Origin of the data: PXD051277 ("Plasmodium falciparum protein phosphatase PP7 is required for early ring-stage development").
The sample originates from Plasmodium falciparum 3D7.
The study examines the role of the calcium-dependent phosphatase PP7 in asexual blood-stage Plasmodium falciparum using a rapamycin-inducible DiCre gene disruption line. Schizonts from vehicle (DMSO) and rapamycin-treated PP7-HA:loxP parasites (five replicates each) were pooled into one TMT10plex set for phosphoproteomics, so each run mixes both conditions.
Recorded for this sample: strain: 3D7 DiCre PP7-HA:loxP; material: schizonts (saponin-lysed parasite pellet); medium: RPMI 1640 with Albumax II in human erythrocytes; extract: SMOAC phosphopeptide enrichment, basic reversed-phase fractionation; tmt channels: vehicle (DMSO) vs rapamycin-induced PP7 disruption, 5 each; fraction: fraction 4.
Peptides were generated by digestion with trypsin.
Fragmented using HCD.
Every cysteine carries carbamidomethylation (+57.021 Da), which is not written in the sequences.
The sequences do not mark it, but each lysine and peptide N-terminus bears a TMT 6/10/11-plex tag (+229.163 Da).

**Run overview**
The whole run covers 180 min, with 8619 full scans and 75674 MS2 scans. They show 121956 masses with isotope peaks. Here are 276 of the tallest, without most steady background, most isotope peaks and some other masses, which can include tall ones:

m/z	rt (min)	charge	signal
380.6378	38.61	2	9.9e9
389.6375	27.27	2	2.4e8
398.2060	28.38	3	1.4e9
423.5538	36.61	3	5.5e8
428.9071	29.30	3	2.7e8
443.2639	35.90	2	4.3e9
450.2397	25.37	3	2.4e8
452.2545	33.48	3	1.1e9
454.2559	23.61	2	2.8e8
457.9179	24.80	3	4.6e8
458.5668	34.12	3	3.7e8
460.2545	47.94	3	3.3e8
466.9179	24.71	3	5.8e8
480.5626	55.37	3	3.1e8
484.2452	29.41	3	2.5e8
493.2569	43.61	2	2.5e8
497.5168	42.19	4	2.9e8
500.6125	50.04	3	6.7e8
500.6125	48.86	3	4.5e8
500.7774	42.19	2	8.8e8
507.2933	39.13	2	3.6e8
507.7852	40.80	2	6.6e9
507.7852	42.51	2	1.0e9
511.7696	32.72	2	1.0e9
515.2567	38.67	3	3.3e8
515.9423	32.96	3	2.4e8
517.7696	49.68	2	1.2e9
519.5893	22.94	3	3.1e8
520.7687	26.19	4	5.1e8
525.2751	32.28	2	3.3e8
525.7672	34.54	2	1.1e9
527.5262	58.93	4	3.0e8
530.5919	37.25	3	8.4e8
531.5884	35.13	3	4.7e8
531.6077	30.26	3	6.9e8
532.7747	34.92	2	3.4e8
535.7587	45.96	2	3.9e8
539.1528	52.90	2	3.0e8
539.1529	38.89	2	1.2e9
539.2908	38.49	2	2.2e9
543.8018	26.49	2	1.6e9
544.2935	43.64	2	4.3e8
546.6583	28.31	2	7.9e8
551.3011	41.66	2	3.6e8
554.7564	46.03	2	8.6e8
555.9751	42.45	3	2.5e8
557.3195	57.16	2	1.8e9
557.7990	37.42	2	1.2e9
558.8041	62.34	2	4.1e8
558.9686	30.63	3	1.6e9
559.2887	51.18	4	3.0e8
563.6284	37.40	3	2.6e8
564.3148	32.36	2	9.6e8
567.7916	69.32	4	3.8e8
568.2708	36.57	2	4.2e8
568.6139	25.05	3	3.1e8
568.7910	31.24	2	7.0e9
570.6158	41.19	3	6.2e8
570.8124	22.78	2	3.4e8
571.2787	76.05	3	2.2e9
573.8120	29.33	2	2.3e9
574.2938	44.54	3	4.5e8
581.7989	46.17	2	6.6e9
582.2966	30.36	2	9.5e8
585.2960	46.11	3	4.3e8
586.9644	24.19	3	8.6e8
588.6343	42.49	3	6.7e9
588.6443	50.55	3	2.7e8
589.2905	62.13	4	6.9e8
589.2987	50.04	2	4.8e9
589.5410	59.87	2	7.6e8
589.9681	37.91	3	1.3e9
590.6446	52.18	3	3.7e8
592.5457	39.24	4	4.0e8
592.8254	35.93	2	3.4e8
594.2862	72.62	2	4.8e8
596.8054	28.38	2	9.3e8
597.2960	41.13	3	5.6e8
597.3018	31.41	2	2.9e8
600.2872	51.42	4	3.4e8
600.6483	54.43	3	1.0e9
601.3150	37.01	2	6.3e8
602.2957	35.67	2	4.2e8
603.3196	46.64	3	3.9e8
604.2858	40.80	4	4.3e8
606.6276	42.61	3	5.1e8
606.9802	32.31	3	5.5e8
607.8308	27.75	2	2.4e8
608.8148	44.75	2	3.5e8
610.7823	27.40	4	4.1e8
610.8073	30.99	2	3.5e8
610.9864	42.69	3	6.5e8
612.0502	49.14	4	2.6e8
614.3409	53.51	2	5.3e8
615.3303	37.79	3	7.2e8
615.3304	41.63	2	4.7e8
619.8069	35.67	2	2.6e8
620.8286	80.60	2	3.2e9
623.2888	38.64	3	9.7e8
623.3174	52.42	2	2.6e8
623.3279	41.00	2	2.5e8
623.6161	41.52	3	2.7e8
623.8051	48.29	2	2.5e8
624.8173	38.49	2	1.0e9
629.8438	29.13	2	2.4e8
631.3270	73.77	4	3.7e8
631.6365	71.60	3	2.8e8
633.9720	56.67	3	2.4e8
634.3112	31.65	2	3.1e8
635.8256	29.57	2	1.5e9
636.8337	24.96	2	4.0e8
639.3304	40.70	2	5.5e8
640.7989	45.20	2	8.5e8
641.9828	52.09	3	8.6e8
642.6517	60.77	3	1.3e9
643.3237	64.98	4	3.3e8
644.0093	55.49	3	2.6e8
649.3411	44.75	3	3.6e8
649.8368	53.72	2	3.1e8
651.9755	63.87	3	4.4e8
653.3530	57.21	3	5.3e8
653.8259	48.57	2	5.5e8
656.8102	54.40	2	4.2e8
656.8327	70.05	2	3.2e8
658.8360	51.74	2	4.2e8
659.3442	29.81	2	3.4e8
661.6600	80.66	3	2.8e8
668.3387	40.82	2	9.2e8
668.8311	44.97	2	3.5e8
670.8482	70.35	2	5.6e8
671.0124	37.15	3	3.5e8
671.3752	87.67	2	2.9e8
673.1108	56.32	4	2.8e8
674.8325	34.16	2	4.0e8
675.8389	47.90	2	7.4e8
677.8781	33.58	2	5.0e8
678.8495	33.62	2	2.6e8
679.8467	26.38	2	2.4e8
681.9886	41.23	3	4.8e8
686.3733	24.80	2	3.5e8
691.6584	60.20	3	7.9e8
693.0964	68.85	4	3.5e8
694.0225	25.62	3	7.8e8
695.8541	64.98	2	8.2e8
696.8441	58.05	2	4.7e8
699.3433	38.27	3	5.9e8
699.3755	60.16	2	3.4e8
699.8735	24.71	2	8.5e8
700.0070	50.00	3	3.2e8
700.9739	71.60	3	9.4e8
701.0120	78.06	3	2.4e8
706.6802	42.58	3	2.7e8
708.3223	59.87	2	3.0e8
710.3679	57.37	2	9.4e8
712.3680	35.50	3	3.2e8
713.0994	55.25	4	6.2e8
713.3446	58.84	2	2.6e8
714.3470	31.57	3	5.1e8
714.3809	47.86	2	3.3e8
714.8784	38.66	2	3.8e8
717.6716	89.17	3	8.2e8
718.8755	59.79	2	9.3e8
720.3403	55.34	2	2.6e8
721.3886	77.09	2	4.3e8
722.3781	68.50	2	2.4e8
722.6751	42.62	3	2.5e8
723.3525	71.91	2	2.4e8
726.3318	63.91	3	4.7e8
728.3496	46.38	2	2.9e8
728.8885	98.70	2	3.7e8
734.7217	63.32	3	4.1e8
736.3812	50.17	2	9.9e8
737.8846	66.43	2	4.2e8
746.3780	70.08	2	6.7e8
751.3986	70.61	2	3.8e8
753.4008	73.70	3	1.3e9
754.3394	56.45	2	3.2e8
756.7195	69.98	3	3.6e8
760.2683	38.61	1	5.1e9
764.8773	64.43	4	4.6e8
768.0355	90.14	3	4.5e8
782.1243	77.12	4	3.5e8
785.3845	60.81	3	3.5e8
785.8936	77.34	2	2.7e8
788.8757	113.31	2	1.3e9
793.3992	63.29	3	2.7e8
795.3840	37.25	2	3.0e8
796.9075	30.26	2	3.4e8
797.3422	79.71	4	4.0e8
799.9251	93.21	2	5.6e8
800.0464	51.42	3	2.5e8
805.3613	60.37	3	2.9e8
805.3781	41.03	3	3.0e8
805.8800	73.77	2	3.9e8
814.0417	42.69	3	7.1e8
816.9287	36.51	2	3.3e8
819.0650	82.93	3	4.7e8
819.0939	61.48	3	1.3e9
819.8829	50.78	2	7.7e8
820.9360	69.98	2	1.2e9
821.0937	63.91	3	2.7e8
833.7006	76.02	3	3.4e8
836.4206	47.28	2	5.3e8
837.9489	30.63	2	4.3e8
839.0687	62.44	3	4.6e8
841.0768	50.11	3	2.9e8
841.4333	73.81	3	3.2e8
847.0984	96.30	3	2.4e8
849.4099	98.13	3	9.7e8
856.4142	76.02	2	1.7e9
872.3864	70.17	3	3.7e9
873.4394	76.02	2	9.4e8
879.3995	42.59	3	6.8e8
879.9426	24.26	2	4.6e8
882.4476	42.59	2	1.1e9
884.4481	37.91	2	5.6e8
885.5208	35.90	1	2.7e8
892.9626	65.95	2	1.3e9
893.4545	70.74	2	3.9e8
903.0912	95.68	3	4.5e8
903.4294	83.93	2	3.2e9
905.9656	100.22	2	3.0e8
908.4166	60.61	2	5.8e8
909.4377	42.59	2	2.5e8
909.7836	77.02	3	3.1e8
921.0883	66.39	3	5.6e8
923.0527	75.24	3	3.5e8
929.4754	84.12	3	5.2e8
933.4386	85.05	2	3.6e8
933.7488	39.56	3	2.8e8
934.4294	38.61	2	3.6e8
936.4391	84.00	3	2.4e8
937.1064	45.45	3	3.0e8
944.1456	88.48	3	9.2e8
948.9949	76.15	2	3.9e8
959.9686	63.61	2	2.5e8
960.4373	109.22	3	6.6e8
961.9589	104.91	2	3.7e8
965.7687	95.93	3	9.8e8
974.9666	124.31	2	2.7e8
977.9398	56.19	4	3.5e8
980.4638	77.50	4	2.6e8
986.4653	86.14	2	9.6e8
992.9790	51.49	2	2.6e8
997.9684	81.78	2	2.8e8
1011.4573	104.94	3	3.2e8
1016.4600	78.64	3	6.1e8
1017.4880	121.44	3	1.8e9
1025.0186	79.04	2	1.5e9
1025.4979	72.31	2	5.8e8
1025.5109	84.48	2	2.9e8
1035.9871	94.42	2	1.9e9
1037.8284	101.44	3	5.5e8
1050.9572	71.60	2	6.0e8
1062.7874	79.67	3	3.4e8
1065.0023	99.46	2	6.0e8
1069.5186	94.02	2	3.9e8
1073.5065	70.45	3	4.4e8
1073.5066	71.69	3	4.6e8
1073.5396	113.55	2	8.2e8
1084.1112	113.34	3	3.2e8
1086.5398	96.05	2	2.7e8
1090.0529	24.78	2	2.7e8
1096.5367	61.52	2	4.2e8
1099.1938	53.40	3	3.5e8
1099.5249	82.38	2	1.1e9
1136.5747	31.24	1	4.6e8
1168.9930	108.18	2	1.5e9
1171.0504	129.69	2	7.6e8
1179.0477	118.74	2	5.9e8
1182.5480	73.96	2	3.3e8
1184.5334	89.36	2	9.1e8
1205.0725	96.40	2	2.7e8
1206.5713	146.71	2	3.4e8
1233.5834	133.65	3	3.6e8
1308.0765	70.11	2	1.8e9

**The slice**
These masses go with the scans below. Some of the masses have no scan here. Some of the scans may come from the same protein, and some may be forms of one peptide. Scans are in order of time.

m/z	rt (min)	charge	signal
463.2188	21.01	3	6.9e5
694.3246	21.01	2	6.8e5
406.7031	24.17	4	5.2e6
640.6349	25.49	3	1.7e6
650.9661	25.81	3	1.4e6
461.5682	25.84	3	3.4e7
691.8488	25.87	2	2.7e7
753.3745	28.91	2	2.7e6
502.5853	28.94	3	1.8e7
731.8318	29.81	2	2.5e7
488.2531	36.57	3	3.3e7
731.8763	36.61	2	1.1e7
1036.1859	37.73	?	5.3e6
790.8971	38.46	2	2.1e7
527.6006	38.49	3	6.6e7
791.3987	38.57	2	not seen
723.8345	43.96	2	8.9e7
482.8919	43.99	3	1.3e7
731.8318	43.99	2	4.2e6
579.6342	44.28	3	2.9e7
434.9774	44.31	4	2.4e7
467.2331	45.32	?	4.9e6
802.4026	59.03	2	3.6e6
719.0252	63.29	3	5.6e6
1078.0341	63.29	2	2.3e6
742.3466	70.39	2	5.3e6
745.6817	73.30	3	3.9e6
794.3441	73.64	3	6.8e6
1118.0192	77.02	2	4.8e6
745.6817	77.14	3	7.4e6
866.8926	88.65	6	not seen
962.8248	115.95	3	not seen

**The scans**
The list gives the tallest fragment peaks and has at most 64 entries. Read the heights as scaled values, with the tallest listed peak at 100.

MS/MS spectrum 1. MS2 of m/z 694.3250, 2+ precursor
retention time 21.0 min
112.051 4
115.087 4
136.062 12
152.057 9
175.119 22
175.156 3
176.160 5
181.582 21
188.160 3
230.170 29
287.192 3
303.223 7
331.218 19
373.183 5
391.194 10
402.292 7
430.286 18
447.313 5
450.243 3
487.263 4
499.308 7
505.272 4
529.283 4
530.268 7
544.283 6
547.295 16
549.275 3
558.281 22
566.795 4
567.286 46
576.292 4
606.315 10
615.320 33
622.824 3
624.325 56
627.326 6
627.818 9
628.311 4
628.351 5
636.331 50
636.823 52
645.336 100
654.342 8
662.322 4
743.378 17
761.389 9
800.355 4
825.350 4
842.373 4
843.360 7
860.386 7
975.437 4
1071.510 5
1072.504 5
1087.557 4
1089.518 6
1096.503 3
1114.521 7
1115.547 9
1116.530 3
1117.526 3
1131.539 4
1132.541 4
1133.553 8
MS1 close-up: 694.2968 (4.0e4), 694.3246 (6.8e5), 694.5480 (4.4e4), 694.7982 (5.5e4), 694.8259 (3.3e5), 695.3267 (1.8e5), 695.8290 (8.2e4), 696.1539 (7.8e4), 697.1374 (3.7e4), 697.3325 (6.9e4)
Proposed peptide: TVS(ph)EDRSER
Estimated confidence: 99%
Protein: Serine/arginine-rich splicing factor 4 (PF3D7_1022400, Q8IJI0)
Fragment assignments: 645.336 prec-H3PO4++ | 230.170 cleaved tag | 558.281 b8-H3PO4++ | 175.119 y1+ | 331.218 b1+ | 430.286 b2+ | 743.378 b5-H3PO4+ | 547.295 y4+ | 391.194 y3+ | 1115.547 b8-H3PO4+ | 499.308 b3-H3PO4+ | 530.268 y4-NH3+ | 402.292 a2+ | 860.386 y7-H3PO4+ | 303.223 a1+ | 373.183 y3-H2O+ | 628.351 b4-H3PO4+ | 529.283 y4-H2O+ | 662.322 y5+ | 450.243 b6-H3PO4++

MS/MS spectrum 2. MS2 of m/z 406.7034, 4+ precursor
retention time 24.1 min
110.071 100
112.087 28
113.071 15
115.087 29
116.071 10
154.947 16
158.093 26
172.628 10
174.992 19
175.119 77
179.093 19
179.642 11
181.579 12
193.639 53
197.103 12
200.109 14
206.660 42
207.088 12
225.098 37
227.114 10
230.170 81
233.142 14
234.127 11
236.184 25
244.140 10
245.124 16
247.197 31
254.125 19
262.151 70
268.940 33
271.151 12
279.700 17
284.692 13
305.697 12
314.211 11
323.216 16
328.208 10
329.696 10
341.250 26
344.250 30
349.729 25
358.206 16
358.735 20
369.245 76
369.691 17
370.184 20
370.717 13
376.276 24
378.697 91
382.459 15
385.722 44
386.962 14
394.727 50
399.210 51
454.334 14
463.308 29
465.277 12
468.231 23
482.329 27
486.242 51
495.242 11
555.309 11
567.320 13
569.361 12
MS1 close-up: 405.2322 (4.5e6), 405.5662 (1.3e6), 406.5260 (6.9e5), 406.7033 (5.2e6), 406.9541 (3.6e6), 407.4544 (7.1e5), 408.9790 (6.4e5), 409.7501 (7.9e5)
Proposed peptide: RLS(ph)SDNRSHSR
Estimated confidence: 70%
Other contenders: RLSS(ph)DNRSHSR (prob. 25%)
Protein: Serine/arginine-rich splicing factor 4 (PF3D7_1022400, Q8IJI0)
Fragment assignments under the best match: 110.071 immonium H | 378.697 y6++ | 230.170 cleaved tag | 175.119 y1+ | 262.151 y2+ | 193.639 b1++ | 486.242 y4+ | 399.210 y3+ | 385.722 b5-H3PO4++ | 225.098 int. SH | 112.087 immonium R-NH3 | 482.329 b2-NH3+ | 158.093 y1-NH3+ | 468.231 y4-H2O+ | 370.184 y6-NH3++ | 369.691 y6-H2O++ | 245.124 y2-NH3+ | 200.109 y3++ | 284.692 b3-H3PO4++ | 271.151 int. NR | 207.088 int. SH-H2O | 197.103 int. SH-CO | 495.242 int. NRSH | 328.208 b4-H3PO4++ | 244.140 y2-H2O+

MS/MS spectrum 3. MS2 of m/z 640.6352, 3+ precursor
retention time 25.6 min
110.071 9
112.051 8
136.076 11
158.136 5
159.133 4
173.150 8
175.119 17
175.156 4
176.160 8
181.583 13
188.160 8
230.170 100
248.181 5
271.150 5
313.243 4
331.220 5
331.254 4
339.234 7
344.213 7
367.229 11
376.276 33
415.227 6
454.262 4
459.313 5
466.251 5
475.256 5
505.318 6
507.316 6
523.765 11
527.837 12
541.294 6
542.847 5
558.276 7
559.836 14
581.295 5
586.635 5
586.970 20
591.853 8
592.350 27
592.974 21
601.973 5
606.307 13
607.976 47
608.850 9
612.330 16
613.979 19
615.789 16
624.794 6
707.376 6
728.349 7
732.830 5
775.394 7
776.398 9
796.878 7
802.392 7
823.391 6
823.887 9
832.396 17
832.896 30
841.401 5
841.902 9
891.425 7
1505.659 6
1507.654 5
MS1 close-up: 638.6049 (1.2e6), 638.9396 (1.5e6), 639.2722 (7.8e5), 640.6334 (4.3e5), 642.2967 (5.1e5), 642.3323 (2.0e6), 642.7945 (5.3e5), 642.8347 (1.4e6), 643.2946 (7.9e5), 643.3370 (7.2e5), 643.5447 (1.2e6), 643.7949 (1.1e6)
Proposed peptide: HSSAYRDS(ph)DSEK
Estimated confidence: 99%
Protein: Serine/arginine-rich splicing factor 4 (PF3D7_1022400, Q8IJI0)
Fragment assignments: 230.170 cleaved tag | 607.976 prec-H3PO4+++ | 376.276 y1+ | 592.350 y3+ | 615.789 b9-H3PO4++ | 612.330 b4+ | 523.765 b7++ | 136.076 immonium Y | 367.229 b1+ | 776.398 y5-H3PO4+ | 110.071 immonium H | 339.234 a1+ | 891.425 y6-H3PO4+ | 558.276 b8-H3PO4++ | 775.394 b5+ | 728.349 y11-H3PO4++ | 505.318 y2+ | 707.376 y4+ | 541.294 b3+ | 271.150 b3++ | 466.251 b6++ | 454.262 b2+

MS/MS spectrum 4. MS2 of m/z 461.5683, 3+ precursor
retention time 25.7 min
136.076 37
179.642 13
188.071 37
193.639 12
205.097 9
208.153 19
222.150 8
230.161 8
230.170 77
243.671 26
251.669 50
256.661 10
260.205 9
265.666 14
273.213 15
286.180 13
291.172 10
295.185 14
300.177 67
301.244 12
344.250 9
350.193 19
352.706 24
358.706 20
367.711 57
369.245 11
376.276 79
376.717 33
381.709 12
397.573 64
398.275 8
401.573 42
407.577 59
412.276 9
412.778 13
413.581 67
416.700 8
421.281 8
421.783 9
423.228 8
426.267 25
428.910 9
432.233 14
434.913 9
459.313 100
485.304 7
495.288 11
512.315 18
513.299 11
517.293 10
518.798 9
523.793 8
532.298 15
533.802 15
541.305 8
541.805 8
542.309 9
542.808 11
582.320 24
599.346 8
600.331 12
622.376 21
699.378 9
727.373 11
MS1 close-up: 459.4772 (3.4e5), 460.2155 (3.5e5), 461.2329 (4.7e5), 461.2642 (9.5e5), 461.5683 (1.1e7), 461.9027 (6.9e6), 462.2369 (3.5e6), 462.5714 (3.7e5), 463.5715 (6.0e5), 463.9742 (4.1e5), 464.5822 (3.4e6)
Proposed peptide: RGSS(ph)YM(ox)K
Estimated confidence: 90%
Other contenders: RGS(ph)SYM(ox)K (prob. 5%)
Protein: Serine/arginine-rich splicing factor 4 (PF3D7_1022400, Q8IJI0)
Fragment assignments under the best match: 459.313 y2-CH4SO+ | 376.276 y1+ | 230.170 cleaved tag | 300.177 b4-H3PO4++ | 136.076 immonium Y | 426.267 b2-NH3+ | 622.376 y3-CH4SO+ | 512.315 b3-H2O+ | 265.666 b3++ | 193.639 b1++ | 381.709 b5-H3PO4++ | 513.299 b3-NH3+ | 256.661 b3-H2O++ | 428.910 prec-H3PO4+++ | 222.150 b2++ | 599.346 b4-H3PO4+

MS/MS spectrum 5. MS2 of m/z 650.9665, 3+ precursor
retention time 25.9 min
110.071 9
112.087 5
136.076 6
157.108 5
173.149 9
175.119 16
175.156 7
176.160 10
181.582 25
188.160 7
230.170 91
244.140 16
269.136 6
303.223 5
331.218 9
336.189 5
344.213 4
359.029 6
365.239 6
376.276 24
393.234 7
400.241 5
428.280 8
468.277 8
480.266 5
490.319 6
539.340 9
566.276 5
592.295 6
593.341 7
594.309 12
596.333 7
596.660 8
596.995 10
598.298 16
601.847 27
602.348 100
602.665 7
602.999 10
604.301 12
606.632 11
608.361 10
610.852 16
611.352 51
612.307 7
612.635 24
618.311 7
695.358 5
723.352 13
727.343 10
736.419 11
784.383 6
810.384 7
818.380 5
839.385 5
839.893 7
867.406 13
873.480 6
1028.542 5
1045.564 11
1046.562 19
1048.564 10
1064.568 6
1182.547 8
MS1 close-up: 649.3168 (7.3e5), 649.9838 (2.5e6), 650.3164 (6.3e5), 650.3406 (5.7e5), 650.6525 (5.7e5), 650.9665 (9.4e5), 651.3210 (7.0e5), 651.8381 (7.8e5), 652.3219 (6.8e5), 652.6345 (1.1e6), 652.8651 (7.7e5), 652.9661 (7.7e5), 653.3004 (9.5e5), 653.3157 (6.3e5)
Proposed peptide: YSNESGLSDRDRS(ph)R
Estimated confidence: 99%
Protein: Serine/arginine-rich splicing factor 4 (PF3D7_1022400, Q8IJI0)
Fragment assignments: 230.170 cleaved tag | 244.140 y2-H3PO4+ | 175.119 y1+ | 867.406 b6+ | 723.352 b4+ | 594.309 b3+ | 727.343 b11++ | 1182.547 b9+ | 393.234 b1+ | 618.311 prec-H3PO4+++ | 810.384 b5+ | 136.076 immonium Y | 365.239 a1+ | 400.241 y3-H3PO4+ | 695.358 a4+ | 336.189 y5-H3PO4++ | 480.266 b2+ | 112.087 immonium R-NH3 | 157.108 y1-H2O+

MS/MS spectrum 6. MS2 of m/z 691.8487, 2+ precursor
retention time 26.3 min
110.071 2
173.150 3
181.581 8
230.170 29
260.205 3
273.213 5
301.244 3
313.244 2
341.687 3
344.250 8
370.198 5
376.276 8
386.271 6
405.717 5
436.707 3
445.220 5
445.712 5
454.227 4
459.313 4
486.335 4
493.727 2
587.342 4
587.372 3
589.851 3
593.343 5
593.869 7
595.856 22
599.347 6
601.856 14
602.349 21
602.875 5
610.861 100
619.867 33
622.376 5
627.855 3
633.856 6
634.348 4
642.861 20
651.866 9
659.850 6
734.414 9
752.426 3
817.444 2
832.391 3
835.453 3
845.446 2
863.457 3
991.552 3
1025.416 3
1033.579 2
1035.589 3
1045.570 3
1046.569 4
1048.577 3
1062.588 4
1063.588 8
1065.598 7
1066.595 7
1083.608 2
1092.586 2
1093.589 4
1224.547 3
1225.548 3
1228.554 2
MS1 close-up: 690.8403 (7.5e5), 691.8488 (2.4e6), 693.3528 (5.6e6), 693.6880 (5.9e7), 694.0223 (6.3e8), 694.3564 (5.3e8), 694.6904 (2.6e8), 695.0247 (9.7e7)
Proposed peptide: RGSS(ph)YM(ox)K
Estimated confidence: 35%
Other contenders: RGS(ph)SYM(ox)K (prob. 30%); RGSSY(ph)M(ox)K (prob. 25%)
Protein: Serine/arginine-rich splicing factor 4 (PF3D7_1022400, Q8IJI0)
Fragment assignments under the best match: 230.170 cleaved tag | 642.861 prec-H3PO4++ | 376.276 y1+ | 659.850 prec-CH4SO++ | 386.271 b1+ | 599.347 b4-H3PO4+ | 622.376 y3-CH4SO+ | 459.313 y2-CH4SO+

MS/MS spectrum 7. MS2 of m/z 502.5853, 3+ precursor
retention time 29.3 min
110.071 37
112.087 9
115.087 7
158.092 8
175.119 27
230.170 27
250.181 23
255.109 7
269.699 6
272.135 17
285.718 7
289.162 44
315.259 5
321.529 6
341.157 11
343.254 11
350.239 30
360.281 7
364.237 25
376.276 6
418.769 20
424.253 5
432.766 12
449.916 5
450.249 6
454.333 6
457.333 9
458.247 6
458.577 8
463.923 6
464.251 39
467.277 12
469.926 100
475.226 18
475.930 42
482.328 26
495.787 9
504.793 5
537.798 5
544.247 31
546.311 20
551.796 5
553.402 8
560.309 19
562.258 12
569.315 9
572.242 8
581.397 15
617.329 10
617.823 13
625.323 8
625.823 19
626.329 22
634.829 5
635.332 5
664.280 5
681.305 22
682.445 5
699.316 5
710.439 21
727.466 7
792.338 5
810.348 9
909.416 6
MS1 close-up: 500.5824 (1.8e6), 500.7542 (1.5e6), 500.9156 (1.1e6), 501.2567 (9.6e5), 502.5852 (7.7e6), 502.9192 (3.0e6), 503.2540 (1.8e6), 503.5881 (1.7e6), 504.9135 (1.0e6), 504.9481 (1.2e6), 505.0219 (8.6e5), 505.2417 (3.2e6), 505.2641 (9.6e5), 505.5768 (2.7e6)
Proposed peptide: LRVEHS(ph)GENR
Estimated confidence: 99%
Protein: Serine/arginine-rich splicing factor 4 (PF3D7_1022400, Q8IJI0)
Fragment assignments: 469.926 prec-H3PO4+++ | 289.162 y2+ | 110.071 immonium H | 544.247 y5-H3PO4+ | 230.170 cleaved tag | 175.119 y1+ | 482.328 b2-NH3+ | 364.237 b4++ | 250.181 b2++ | 681.305 y6-H3PO4+ | 710.439 b4-NH3+ | 560.309 b8-H3PO4++ | 475.226 y4+ | 272.135 y2-NH3+ | 581.397 b3-NH3+ | 467.277 b6-H3PO4++ | 432.766 b5++ | 341.157 y6-H3PO4++ | 343.254 b1+ | 617.329 b9-H3PO4++ | 495.787 b7-H3PO4++ | 112.087 immonium R-NH3 | 810.348 y7-H3PO4+ | 158.092 y1-NH3+ | 727.466 b4+ | 909.416 y8-H3PO4+ | 424.253 b5-NH3++ | 315.259 a1+

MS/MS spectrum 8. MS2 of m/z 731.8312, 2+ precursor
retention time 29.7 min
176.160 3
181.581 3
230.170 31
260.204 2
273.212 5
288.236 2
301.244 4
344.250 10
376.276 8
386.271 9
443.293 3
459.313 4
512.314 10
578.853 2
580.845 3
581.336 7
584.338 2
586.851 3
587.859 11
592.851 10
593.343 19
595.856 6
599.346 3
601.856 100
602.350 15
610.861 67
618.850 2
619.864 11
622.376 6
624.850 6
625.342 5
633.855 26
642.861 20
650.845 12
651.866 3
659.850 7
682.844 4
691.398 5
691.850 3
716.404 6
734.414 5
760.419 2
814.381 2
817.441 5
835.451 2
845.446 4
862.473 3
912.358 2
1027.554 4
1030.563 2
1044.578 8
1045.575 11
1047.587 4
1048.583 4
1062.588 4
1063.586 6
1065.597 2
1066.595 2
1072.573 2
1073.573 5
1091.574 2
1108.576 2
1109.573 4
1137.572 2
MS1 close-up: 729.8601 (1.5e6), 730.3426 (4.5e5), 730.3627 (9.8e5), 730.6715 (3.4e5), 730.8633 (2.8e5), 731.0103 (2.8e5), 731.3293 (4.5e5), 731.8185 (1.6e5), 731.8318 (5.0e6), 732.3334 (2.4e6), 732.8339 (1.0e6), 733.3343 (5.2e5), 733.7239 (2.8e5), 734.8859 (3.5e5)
Proposed peptide: RGS(ph)SY(ph)M(ox)K
Estimated confidence: 55%
Other contenders: RGSS(ph)Y(ph)M(ox)K (prob. 35%)
Protein: Serine/arginine-rich splicing factor 4 (PF3D7_1022400, Q8IJI0)
Fragment assignments under the best match: 230.170 cleaved tag | 512.314 b3-H3PO4+ | 386.271 b1+ | 376.276 y1+ | 459.313 y2-CH4SO+ | 682.844 prec-H3PO4++ | 443.293 b2+ | 599.346 b4-H3PO4+

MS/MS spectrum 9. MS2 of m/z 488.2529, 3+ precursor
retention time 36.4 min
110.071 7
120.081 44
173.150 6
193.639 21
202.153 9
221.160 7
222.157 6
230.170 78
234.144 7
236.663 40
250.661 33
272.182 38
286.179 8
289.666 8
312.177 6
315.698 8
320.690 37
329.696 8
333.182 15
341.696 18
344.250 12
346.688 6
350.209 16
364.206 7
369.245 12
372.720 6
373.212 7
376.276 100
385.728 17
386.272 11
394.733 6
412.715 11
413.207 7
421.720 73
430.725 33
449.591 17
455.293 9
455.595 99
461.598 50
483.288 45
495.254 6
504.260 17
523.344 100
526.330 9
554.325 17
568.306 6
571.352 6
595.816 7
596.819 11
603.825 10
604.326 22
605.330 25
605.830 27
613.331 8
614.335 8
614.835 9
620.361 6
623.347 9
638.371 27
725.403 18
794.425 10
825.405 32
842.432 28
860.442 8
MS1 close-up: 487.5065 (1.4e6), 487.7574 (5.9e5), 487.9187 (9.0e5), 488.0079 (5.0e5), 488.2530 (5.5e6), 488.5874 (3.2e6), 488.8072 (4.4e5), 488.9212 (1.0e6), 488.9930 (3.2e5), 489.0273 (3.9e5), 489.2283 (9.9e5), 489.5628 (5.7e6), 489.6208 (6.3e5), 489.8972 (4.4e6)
Proposed peptide: RNAS(ph)SDFK
Estimated confidence: 98%
Protein: Serine/arginine-rich splicing factor 4 (PF3D7_1022400, Q8IJI0)
Fragment assignments: 523.344 y2+ | 376.276 y1+ | 455.595 prec-H3PO4+++ | 230.170 cleaved tag | 421.720 b6-H3PO4++ | 483.288 b2-NH3+ | 120.081 immonium F | 320.690 b4-H3PO4++ | 250.661 b2++ | 842.432 b6-H3PO4+ | 638.371 y3+ | 193.639 b1++ | 725.403 y4+ | 554.325 b3-NH3+ | 386.272 b1+ | 794.425 y5-H3PO4+ | 286.179 b3++ | 364.206 b5-H3PO4++ | 620.361 y3-H2O+ | 495.254 b7-H3PO4++ | 571.352 b3+

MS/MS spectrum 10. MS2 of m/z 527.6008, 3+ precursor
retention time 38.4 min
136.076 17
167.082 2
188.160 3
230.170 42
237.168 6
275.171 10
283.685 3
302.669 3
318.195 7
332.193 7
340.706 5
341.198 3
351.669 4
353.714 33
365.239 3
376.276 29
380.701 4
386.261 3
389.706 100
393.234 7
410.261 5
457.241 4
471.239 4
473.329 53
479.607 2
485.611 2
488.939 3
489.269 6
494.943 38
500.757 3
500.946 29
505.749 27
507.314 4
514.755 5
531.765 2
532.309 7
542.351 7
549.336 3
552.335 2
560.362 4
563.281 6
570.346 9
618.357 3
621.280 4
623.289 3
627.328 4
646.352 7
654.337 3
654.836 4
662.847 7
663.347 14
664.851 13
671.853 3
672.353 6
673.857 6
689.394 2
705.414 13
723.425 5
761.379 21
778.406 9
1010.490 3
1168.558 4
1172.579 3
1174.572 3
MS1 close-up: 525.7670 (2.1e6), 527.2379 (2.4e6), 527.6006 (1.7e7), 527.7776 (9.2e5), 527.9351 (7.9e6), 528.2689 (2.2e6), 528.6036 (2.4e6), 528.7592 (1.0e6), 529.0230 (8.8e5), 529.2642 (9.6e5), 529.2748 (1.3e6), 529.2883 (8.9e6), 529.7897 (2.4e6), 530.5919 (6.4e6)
Proposed peptide: YRNDYS(ph)PK
Estimated confidence: 99%
Protein: Serine/arginine-rich splicing factor 4 (PF3D7_1022400, Q8IJI0)
Fragment assignments: 389.706 b4++ | 473.329 y2+ | 230.170 cleaved tag | 494.943 prec-H3PO4+++ | 376.276 y1+ | 505.749 b6-H3PO4++ | 761.379 b4-NH3+ | 136.076 immonium Y | 705.414 y4-H3PO4+ | 275.171 b2++ | 778.406 b4+ | 332.193 b3++ | 646.352 b3-NH3+ | 532.309 b2-NH3+ | 393.234 b1+ | 542.351 y3-H3PO4+ | 237.168 y2++ | 380.701 b4-H2O++ | 471.239 b5++ | 1010.490 b6-H3PO4+ | 365.239 a1+ | 549.336 b2+

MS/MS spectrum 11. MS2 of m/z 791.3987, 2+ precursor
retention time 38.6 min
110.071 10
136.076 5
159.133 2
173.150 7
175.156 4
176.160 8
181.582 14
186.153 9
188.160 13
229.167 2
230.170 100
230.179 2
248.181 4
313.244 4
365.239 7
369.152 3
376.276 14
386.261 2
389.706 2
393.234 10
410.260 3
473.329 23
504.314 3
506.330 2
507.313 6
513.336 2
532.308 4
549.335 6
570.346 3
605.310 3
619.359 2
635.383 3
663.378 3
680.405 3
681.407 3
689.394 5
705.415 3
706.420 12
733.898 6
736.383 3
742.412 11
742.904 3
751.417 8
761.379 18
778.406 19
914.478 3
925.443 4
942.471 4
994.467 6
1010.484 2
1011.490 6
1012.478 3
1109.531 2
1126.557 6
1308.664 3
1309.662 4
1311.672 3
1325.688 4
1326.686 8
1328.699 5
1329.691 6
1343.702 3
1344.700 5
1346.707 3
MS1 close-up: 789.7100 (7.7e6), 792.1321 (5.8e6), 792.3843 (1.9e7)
Proposed peptide: YRNDYS(ph)PK as its M+1 isotope
Estimated confidence: 80%
Other contenders: other (prob. 20%)
Protein: Serine/arginine-rich splicing factor 4 (PF3D7_1022400, Q8IJI0), if the peptide is right
Fragment assignments: 230.170 cleaved tag | 473.329 y2+ | 778.406 b4+ | 761.379 b4-NH3+ | 376.276 y1+ | 706.420 y4-H3PO4+ isotope | 393.234 b1+ | 365.239 a1+ | 1011.490 b6-H3PO4+ isotope | 549.335 b2+ | 136.076 immonium Y | 532.308 b2-NH3+ | 663.378 b3+ | 705.415 y4-H3PO4+ | 635.383 a3+ | 1010.484 b6-H3PO4+ | 389.706 b4++

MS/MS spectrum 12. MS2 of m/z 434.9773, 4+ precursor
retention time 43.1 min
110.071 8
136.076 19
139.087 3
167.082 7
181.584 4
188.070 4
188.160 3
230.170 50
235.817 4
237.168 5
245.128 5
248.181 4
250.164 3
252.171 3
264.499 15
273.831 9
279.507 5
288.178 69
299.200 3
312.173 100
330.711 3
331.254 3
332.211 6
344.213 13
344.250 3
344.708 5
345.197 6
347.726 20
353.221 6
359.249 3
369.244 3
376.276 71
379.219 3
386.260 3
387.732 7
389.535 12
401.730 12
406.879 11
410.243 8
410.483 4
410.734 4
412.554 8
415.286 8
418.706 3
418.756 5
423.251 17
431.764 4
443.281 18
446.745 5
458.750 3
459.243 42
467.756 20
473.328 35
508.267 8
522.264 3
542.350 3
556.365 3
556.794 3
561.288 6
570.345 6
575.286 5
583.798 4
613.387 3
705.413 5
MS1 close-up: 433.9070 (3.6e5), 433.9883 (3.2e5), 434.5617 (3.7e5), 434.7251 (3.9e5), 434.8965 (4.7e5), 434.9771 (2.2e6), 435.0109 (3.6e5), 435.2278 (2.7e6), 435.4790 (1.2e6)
Against scan 10, the neutral mass is about 156.10 Da heavier. Shared peaks include that scan's y1+, y2+ and y2++. Shifted by that mass, divided by the ion's charge: scan 10's b2++ to 353.221 (b3++ here), b3++ to 410.243 (b4++ here), b4++ to 467.756 (b5++ here).
Proposed peptide: RYRNDYS(ph)PK
Estimated confidence: 99%
Protein: Serine/arginine-rich splicing factor 4 (PF3D7_1022400, Q8IJI0)
Fragment assignments: 312.173 b5+++ | 376.276 y1+ | 230.170 cleaved tag | 459.243 b5-NH3++ | 473.328 y2+ | 467.756 b5++ | 136.076 immonium Y | 344.213 b3-H2O++ | 401.730 b4-NH3++ | 273.831 b4+++ | 410.243 b4++ | 353.221 b3++ | 237.168 y2++ | 344.708 b3-NH3++ | 705.413 y4-H3PO4+ | 583.798 b7-H3PO4++ | 410.734 prec-H3PO4++++ isotope | 235.817 b3+++ | 410.483 prec-H3PO4++++ | 458.750 b5-H2O++ | 542.350 y3-H3PO4+ | 359.249 y1-NH3+

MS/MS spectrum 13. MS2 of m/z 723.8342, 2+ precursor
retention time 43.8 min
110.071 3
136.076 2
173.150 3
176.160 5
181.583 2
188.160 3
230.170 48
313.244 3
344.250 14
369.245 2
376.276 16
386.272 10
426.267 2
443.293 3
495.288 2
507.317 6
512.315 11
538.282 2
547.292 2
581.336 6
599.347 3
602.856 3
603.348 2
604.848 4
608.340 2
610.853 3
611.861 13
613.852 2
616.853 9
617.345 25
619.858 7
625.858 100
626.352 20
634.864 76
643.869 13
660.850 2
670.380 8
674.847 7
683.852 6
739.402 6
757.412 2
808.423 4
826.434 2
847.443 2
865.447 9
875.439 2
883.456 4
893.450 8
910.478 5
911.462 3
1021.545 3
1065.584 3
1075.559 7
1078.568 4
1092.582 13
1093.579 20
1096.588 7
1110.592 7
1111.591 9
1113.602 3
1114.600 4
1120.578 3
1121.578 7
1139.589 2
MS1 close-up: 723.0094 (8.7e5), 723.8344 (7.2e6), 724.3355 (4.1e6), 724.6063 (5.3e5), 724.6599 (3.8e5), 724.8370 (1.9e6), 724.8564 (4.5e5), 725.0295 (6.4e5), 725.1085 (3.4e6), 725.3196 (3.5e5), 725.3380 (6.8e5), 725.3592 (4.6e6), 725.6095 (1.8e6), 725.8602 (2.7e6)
Proposed peptide: RGS(ph)S(ph)YMK
Estimated confidence: 85%
Other contenders: other (prob. 15%)
Protein: Serine/arginine-rich splicing factor 4 (PF3D7_1022400, Q8IJI0)
Fragment assignments: 230.170 cleaved tag | 376.276 y1+ | 512.315 b3-H3PO4+ | 386.272 b1+ | 670.380 y3+ | 674.847 prec-H3PO4++ | 739.402 y4-H3PO4+ | 507.317 y2+ | 443.293 b2+ | 426.267 b2-NH3+ | 136.076 immonium Y

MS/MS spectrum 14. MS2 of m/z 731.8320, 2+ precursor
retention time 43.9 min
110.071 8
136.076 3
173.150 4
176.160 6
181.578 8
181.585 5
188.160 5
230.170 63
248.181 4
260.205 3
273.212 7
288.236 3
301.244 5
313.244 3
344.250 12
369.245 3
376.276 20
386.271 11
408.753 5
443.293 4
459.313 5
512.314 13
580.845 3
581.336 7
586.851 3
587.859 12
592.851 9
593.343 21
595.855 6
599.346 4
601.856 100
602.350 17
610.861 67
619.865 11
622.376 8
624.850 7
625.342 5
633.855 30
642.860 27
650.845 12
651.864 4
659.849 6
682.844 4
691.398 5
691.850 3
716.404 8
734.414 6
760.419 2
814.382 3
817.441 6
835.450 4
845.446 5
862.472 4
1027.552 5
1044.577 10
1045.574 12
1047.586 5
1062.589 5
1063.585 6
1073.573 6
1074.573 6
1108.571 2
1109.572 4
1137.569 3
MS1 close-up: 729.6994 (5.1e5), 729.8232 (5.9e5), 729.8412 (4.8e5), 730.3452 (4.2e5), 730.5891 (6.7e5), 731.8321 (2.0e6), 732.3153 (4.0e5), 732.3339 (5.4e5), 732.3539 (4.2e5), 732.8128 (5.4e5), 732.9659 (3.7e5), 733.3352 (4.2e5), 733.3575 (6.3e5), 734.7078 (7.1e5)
Against scan 13, this peptide measures about 16.00 Da heavier. The peaks in common include that scan's b1+, b2+ and y1+.
Proposed peptide: RGS(ph)SY(ph)M(ox)K
Estimated confidence: 55%
Other contenders: RGSS(ph)Y(ph)M(ox)K (prob. 30%)
Protein: Serine/arginine-rich splicing factor 4 (PF3D7_1022400, Q8IJI0)
Fragment assignments under the best match: 230.170 cleaved tag | 376.276 y1+ | 512.314 b3-H3PO4+ | 386.271 b1+ | 459.313 y2-CH4SO+ | 682.844 prec-H3PO4++ | 443.293 b2+ | 599.346 b4-H3PO4+ | 136.076 immonium Y

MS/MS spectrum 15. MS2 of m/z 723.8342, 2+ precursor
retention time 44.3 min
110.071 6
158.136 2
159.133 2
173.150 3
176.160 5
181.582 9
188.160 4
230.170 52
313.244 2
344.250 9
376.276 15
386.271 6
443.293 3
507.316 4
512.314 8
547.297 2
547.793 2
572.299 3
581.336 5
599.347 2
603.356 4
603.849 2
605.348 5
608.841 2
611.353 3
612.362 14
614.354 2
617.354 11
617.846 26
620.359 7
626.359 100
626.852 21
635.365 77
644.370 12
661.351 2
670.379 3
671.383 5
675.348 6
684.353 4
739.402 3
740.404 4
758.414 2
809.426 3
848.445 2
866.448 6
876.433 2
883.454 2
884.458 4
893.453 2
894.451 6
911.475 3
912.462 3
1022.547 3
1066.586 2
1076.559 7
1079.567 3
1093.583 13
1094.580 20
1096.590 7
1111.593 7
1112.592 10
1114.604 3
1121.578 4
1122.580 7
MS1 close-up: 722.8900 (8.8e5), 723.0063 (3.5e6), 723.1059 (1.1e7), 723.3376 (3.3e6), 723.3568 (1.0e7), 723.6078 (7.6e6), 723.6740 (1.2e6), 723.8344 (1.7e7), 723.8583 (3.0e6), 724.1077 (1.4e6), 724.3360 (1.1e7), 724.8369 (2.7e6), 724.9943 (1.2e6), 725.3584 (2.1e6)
Same precursor as scan 13. Shared peaks include that scan's b1+, b2+, y1+, y2+ and y3+.
Proposed peptide: RGS(ph)S(ph)YMK
Estimated confidence: 75%
Other contenders: RGS(ph)SY(ph)MK (prob. 10%); other (prob. 15%)
Protein: Serine/arginine-rich splicing factor 4 (PF3D7_1022400, Q8IJI0)
Fragment assignments under the best match: 230.170 cleaved tag | 376.276 y1+ | 512.314 b3-H3PO4+ | 386.271 b1+ | 507.316 y2+ | 670.379 y3+ | 739.402 y4-H3PO4+ | 443.293 b2+

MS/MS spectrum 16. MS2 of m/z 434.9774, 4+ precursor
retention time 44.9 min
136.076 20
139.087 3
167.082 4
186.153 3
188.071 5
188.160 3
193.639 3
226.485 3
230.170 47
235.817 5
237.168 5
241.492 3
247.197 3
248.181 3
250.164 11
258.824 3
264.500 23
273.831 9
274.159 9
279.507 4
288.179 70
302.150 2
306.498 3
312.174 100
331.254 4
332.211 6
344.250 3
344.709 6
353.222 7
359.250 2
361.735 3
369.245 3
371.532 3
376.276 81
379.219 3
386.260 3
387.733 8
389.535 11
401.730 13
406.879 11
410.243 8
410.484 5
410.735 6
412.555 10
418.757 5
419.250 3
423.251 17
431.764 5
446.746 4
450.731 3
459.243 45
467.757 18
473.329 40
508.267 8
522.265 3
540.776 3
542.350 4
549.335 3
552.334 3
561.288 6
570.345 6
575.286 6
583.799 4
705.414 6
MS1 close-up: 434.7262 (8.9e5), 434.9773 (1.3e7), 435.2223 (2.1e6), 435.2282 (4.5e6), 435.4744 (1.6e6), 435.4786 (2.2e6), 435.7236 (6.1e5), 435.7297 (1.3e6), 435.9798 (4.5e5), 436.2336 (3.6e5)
Same precursor as scan 12, but 2 min later. Recurring here: that scan's b3+++, b4++, b4+++, b5++, b5+++, y1+, y2+ and y2++.
Proposed peptide: RYRNDYS(ph)PK
Estimated confidence: 99%
Protein: Serine/arginine-rich splicing factor 4 (PF3D7_1022400, Q8IJI0)
Fragment assignments: 312.174 b5+++ | 376.276 y1+ | 230.170 cleaved tag | 459.243 b5-NH3++ | 473.329 y2+ | 136.076 immonium Y | 467.757 b5++ | 401.730 b4-NH3++ | 273.831 b4+++ | 410.243 b4++ | 353.222 b3++ | 705.414 y4-H3PO4+ | 410.735 prec-H3PO4++++ isotope | 344.709 b3-NH3++ | 237.168 y2++ | 235.817 b3+++ | 410.484 prec-H3PO4++++ | 542.350 y3-H3PO4+ | 583.799 b7-H3PO4++ | 193.639 b1++ | 549.335 b2+ | 540.776 b6-NH3++ | 359.250 y1-NH3+

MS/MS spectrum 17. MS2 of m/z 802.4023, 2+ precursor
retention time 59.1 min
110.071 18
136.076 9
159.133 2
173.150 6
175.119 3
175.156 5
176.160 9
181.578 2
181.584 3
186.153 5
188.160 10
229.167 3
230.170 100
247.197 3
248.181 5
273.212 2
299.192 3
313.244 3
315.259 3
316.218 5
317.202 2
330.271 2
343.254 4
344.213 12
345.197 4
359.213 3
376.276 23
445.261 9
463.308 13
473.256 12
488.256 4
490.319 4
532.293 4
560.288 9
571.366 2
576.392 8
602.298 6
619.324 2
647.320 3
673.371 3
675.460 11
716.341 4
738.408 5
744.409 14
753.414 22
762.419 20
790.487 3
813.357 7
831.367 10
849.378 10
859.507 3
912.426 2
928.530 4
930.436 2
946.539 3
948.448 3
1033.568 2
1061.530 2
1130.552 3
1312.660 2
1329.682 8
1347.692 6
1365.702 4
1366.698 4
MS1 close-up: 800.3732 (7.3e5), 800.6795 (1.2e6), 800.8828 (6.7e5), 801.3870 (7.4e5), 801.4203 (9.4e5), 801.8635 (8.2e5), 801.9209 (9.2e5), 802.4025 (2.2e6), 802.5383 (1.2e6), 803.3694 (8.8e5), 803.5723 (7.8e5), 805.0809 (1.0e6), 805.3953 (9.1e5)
Proposed peptide: NESSS(ph)DVLSK
Estimated confidence: 98%
Protein: Serine/arginine-rich splicing factor 4 (PF3D7_1022400, Q8IJI0)
Fragment assignments: 230.170 cleaved tag | 376.276 y1+ | 753.414 prec-H3PO4++ | 463.308 y2+ | 473.256 b2+ | 344.213 b1+ | 675.460 y4+ | 831.367 b6-H3PO4+ | 560.288 b3+ | 445.261 a2+ | 576.392 y3+ | 316.218 a1+ | 532.293 a3+ | 716.341 b5-H3PO4+ | 859.507 y6-H3PO4+ | 647.320 b4+ | 790.487 y5+ | 1130.552 b9-H3PO4+ | 946.539 y7-H3PO4+ | 1033.568 y8-H3PO4+ | 930.436 b7-H3PO4+ | 619.324 a4+

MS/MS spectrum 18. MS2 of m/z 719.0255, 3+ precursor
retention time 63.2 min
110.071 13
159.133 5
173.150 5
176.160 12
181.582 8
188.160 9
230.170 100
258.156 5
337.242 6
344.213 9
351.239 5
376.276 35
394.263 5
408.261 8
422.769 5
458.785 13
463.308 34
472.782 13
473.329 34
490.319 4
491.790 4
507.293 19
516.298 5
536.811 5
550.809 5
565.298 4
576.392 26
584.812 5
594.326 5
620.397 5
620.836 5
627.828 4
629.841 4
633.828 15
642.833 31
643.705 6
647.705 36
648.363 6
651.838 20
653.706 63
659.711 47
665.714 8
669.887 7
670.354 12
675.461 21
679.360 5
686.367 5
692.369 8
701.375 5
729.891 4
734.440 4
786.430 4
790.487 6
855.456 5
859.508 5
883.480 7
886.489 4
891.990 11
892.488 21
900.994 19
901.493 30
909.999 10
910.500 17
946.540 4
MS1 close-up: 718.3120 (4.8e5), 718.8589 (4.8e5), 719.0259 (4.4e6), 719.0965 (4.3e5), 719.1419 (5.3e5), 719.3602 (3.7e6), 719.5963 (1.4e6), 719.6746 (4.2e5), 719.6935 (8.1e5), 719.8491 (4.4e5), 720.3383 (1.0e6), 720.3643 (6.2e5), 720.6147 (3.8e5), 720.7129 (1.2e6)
Relative to scan 17, this peptide measures about 551.26 Da heavier. The peaks in common include scan 17's b1+, y1+, y2+, y3+, y4+ and y5+.
Proposed peptide: NKNES(ph)SS(ph)DVLSK
Estimated confidence: 90%
Other contenders: NKNES(ph)S(ph)SDVLSK (prob. 5%)
Protein: Serine/arginine-rich splicing factor 4 (PF3D7_1022400, Q8IJI0)
Fragment assignments under the best match: 230.170 cleaved tag | 376.276 y1+ | 463.308 y2+ | 576.392 y3+ | 675.461 y4+ | 507.293 b5-H3PO4++ | 472.782 b4++ | 344.213 b1+ | 408.261 b3++ | 790.487 y5+ | 351.239 b2++ | 859.508 y6-H3PO4+ | 550.809 b6-H3PO4++ | 686.367 prec-H3PO4+++ | 946.540 y7-H3PO4+

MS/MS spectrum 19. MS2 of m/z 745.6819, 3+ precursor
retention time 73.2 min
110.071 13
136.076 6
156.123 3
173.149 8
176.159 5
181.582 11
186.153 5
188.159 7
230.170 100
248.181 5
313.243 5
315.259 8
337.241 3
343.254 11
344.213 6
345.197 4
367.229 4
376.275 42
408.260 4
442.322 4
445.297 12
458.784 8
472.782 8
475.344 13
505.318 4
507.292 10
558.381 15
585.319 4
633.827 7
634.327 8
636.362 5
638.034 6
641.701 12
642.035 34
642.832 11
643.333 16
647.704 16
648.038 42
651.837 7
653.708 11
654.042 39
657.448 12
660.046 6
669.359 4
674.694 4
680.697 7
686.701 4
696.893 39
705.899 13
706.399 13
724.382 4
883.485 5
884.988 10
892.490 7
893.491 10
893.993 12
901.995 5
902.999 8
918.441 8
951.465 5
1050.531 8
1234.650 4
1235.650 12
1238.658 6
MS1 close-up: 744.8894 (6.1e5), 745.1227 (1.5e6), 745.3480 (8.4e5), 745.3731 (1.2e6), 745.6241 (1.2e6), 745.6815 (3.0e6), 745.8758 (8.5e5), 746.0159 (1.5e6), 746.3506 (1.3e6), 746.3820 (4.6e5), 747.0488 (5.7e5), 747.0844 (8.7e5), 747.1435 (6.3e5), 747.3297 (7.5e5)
Relative to scan 18, the neutral mass is about 79.97 Da heavier. Shared peaks include that scan's b1+, b3++, b4++ and y1+.
Proposed peptide: NKNES(ph)SS(ph)DVLS(ph)K
Estimated confidence: 55%
Other contenders: NKNES(ph)S(ph)SDVLS(ph)K (prob. 30%); other (prob. 15%)
Protein: Serine/arginine-rich splicing factor 4 (PF3D7_1022400, Q8IJI0)
Fragment assignments under the best match: 230.170 cleaved tag | 376.275 y1+ | 558.381 y3-H3PO4+ | 657.448 y4-H3PO4+ | 445.297 y2-H3PO4+ | 507.292 b5-H3PO4++ | 472.782 b4++ | 344.213 b1+ | 408.260 b3++

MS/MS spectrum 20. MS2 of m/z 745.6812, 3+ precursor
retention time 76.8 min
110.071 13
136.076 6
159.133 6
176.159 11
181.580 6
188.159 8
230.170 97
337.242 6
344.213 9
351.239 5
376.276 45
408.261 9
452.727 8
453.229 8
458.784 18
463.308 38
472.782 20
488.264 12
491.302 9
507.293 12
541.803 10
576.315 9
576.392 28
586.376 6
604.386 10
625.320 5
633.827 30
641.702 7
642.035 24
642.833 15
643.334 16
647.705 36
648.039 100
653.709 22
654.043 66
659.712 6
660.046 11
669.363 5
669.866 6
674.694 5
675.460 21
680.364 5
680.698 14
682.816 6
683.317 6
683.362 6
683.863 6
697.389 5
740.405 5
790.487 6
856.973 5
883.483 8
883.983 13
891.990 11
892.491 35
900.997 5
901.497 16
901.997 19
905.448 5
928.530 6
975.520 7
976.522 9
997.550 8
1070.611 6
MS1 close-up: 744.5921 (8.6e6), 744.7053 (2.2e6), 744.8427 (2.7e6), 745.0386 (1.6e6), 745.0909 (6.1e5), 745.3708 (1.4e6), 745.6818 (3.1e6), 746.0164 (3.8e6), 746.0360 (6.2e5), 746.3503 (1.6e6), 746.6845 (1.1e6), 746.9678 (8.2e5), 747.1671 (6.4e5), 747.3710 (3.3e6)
Compared with scan 18, this peptide measures about 79.97 Da heavier. Recurring here: scan 18's b2++, b3++, b4++, y1+, y2+, y3+, y4+ and y5+.
Proposed peptide: NKNES(ph)S(ph)S(ph)DVLSK
Estimated confidence: 99%
Protein: Serine/arginine-rich splicing factor 4 (PF3D7_1022400, Q8IJI0)
Fragment assignments: 230.170 cleaved tag | 376.276 y1+ | 463.308 y2+ | 576.392 y3+ | 675.460 y4+ | 472.782 b4++ | 507.293 b5-H3PO4++ | 408.261 b3++ | 344.213 b1+ | 790.487 y5+ | 351.239 b2++

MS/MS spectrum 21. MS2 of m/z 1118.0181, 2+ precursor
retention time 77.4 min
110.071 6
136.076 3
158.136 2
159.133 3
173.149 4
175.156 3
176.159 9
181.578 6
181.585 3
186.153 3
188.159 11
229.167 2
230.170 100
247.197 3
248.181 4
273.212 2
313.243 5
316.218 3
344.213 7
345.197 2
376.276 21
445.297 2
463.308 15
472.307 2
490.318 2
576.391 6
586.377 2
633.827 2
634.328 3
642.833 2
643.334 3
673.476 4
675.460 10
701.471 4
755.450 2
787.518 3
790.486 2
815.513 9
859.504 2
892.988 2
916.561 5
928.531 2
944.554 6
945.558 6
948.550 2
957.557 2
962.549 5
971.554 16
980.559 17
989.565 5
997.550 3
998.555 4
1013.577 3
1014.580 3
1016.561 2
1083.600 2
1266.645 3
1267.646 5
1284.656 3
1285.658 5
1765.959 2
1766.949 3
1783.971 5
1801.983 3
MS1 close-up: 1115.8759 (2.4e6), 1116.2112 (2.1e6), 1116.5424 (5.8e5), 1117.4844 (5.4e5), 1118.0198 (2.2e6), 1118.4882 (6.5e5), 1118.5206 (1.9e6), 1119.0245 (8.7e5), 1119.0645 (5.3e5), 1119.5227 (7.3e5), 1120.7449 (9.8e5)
The same neutral mass as scan 20, at another charge. Shared peaks include that scan's b1+, y1+, y2+, y3+, y4+ and y5+.
Proposed peptide: NKNES(ph)S(ph)S(ph)DVLSK
Estimated confidence: 99%
Protein: Serine/arginine-rich splicing factor 4 (PF3D7_1022400, Q8IJI0)
Fragment assignments: 230.170 cleaved tag | 376.276 y1+ | 463.308 y2+ | 675.460 y4+ | 815.513 b3+ | 344.213 b1+ | 945.558 b4+ isotope | 576.391 y3+ | 944.554 b4+ | 916.561 a4+ | 673.476 a2+ | 701.471 b2+ | 1014.580 b5-H3PO4+ isotope | 316.218 a1+ | 787.518 a3+ | 1013.577 b5-H3PO4+ | 445.297 y2-H2O+ | 790.486 y5+ | 859.504 y6-H3PO4+

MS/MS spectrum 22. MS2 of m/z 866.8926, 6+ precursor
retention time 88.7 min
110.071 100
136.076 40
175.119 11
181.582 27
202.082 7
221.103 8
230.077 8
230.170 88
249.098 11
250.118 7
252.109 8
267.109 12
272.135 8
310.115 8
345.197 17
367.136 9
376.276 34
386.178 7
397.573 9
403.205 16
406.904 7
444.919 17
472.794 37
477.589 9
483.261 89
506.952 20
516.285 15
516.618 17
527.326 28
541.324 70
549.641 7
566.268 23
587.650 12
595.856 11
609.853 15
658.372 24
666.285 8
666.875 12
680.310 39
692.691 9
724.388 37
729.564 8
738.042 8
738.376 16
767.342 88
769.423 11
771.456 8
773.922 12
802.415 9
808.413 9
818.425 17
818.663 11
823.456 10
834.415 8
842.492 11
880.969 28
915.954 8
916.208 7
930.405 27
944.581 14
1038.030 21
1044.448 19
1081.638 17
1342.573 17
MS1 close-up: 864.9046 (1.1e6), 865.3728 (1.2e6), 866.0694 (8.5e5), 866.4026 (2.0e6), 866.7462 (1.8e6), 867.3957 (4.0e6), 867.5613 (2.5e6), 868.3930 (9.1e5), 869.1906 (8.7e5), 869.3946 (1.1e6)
Proposed peptide: none found

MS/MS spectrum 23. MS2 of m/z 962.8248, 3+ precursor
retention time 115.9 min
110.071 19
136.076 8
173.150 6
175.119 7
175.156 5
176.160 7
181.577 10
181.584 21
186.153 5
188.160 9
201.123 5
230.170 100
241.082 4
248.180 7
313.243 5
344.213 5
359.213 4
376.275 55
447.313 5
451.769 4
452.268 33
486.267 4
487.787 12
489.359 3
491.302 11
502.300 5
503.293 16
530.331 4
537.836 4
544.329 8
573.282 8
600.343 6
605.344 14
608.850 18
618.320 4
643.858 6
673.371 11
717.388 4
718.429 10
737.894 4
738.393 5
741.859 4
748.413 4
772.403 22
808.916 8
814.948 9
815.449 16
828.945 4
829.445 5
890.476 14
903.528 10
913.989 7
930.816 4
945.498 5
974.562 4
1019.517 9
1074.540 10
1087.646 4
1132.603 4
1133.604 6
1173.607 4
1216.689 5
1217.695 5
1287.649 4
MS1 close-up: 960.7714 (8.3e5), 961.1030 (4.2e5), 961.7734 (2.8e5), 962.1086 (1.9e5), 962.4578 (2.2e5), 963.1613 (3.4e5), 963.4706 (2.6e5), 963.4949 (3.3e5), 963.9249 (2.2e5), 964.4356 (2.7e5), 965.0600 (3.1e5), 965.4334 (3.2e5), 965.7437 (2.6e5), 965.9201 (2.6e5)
Proposed peptide: SKNDALEEES(ph)ILEGDINDK
Estimated confidence: 99%
Protein: Ribosome biogenesis protein BOP1 homolog (PF3D7_1405800, Q8IM36)
Fragment assignments: 230.170 cleaved tag | 376.275 y1+ | 452.268 b4++ | 772.403 b10-H3PO4++ | 608.850 b7++ | 815.449 y5-H2O+ | 890.476 y6+ | 605.344 y3+ | 487.787 b5++ | 673.371 b8++ | 491.302 y2+ | 903.528 b4+ | 718.429 y4+ | 1019.517 y7+ | 544.329 b6++ | 1133.604 y8+ isotope | 738.393 b9++ isotope | 1217.695 b7+ isotope | 829.445 b11-H3PO4++ isotope | 1216.689 b7+ | 1132.603 y8+ | 737.894 b9++ | 1087.646 b6+ | 828.945 b11-H3PO4++ | 974.562 b5+

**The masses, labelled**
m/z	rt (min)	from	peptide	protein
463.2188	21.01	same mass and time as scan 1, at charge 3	TVS(ph)EDRSER	Serine/arginine-rich splicing factor 4 (Q8IJI0)
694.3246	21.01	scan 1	TVS(ph)EDRSER	Serine/arginine-rich splicing factor 4 (Q8IJI0)
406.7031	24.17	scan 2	RLS(ph)SDNRSHSR (site uncertain)	Serine/arginine-rich splicing factor 4 (Q8IJI0)
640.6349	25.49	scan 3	HSSAYRDS(ph)DSEK	Serine/arginine-rich splicing factor 4 (Q8IJI0)
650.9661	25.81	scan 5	YSNESGLSDRDRS(ph)R	Serine/arginine-rich splicing factor 4 (Q8IJI0)
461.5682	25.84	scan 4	RGSS(ph)YM(ox)K (site uncertain)	Serine/arginine-rich splicing factor 4 (Q8IJI0)
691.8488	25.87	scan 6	RGSS(ph)YM(ox)K (site uncertain)	Serine/arginine-rich splicing factor 4 (Q8IJI0)
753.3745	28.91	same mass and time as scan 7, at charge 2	LRVEHS(ph)GENR	Serine/arginine-rich splicing factor 4 (Q8IJI0)
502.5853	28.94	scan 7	LRVEHS(ph)GENR	Serine/arginine-rich splicing factor 4 (Q8IJI0)
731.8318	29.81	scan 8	RGS(ph)SY(ph)M(ox)K (site uncertain)	Serine/arginine-rich splicing factor 4 (Q8IJI0)
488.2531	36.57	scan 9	RNAS(ph)SDFK	Serine/arginine-rich splicing factor 4 (Q8IJI0)
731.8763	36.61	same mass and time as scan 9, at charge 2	RNAS(ph)SDFK	Serine/arginine-rich splicing factor 4 (Q8IJI0)
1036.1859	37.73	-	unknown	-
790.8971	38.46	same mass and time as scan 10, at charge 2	YRNDYS(ph)PK	Serine/arginine-rich splicing factor 4 (Q8IJI0)
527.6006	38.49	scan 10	YRNDYS(ph)PK	Serine/arginine-rich splicing factor 4 (Q8IJI0)
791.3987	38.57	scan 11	YRNDYS(ph)PK as its M+1 isotope (uncertain)	Serine/arginine-rich splicing factor 4 (Q8IJI0), if the peptide is right
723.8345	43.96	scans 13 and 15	RGS(ph)S(ph)YMK	Serine/arginine-rich splicing factor 4 (Q8IJI0)
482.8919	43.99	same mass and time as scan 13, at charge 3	RGS(ph)S(ph)YMK	Serine/arginine-rich splicing factor 4 (Q8IJI0)
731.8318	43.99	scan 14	RGS(ph)SY(ph)M(ox)K (site uncertain)	Serine/arginine-rich splicing factor 4 (Q8IJI0)
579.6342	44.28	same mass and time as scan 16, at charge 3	RYRNDYS(ph)PK	Serine/arginine-rich splicing factor 4 (Q8IJI0)
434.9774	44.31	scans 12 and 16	RYRNDYS(ph)PK	Serine/arginine-rich splicing factor 4 (Q8IJI0)
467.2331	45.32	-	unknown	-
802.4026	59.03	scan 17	NESSS(ph)DVLSK	Serine/arginine-rich splicing factor 4 (Q8IJI0)
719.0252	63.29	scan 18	NKNES(ph)SS(ph)DVLSK (site uncertain)	Serine/arginine-rich splicing factor 4 (Q8IJI0)
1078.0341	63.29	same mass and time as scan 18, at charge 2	NKNES(ph)SS(ph)DVLSK (site uncertain)	Serine/arginine-rich splicing factor 4 (Q8IJI0)
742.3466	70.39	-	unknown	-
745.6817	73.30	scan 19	NKNES(ph)SS(ph)DVLS(ph)K (site uncertain)	Serine/arginine-rich splicing factor 4 (Q8IJI0)
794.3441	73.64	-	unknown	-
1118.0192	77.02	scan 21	NKNES(ph)S(ph)S(ph)DVLSK	Serine/arginine-rich splicing factor 4 (Q8IJI0)
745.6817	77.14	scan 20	NKNES(ph)S(ph)S(ph)DVLSK	Serine/arginine-rich splicing factor 4 (Q8IJI0)
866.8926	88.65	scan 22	unknown	-
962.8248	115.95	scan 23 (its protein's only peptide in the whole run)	SKNDALEEES(ph)ILEGDINDK	Ribosome biogenesis protein BOP1 homolog (Q8IM36) (rests on one peptide)

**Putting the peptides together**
- Scans 1, 2, 3, 4, 5, 6, 7, 8, 9, 10, 12, 13, 14, 15, 16, 17, 18, 19, 20 and 21: 11 peptides of Serine/arginine-rich splicing factor 4 (PF3D7_1022400, Q8IJI0). These scans cover residues 81-90, 184-199, 206-219, 300-323, 330-340, 343-351 and 365-372 of its 538 residues. Scan 11 may belong here too.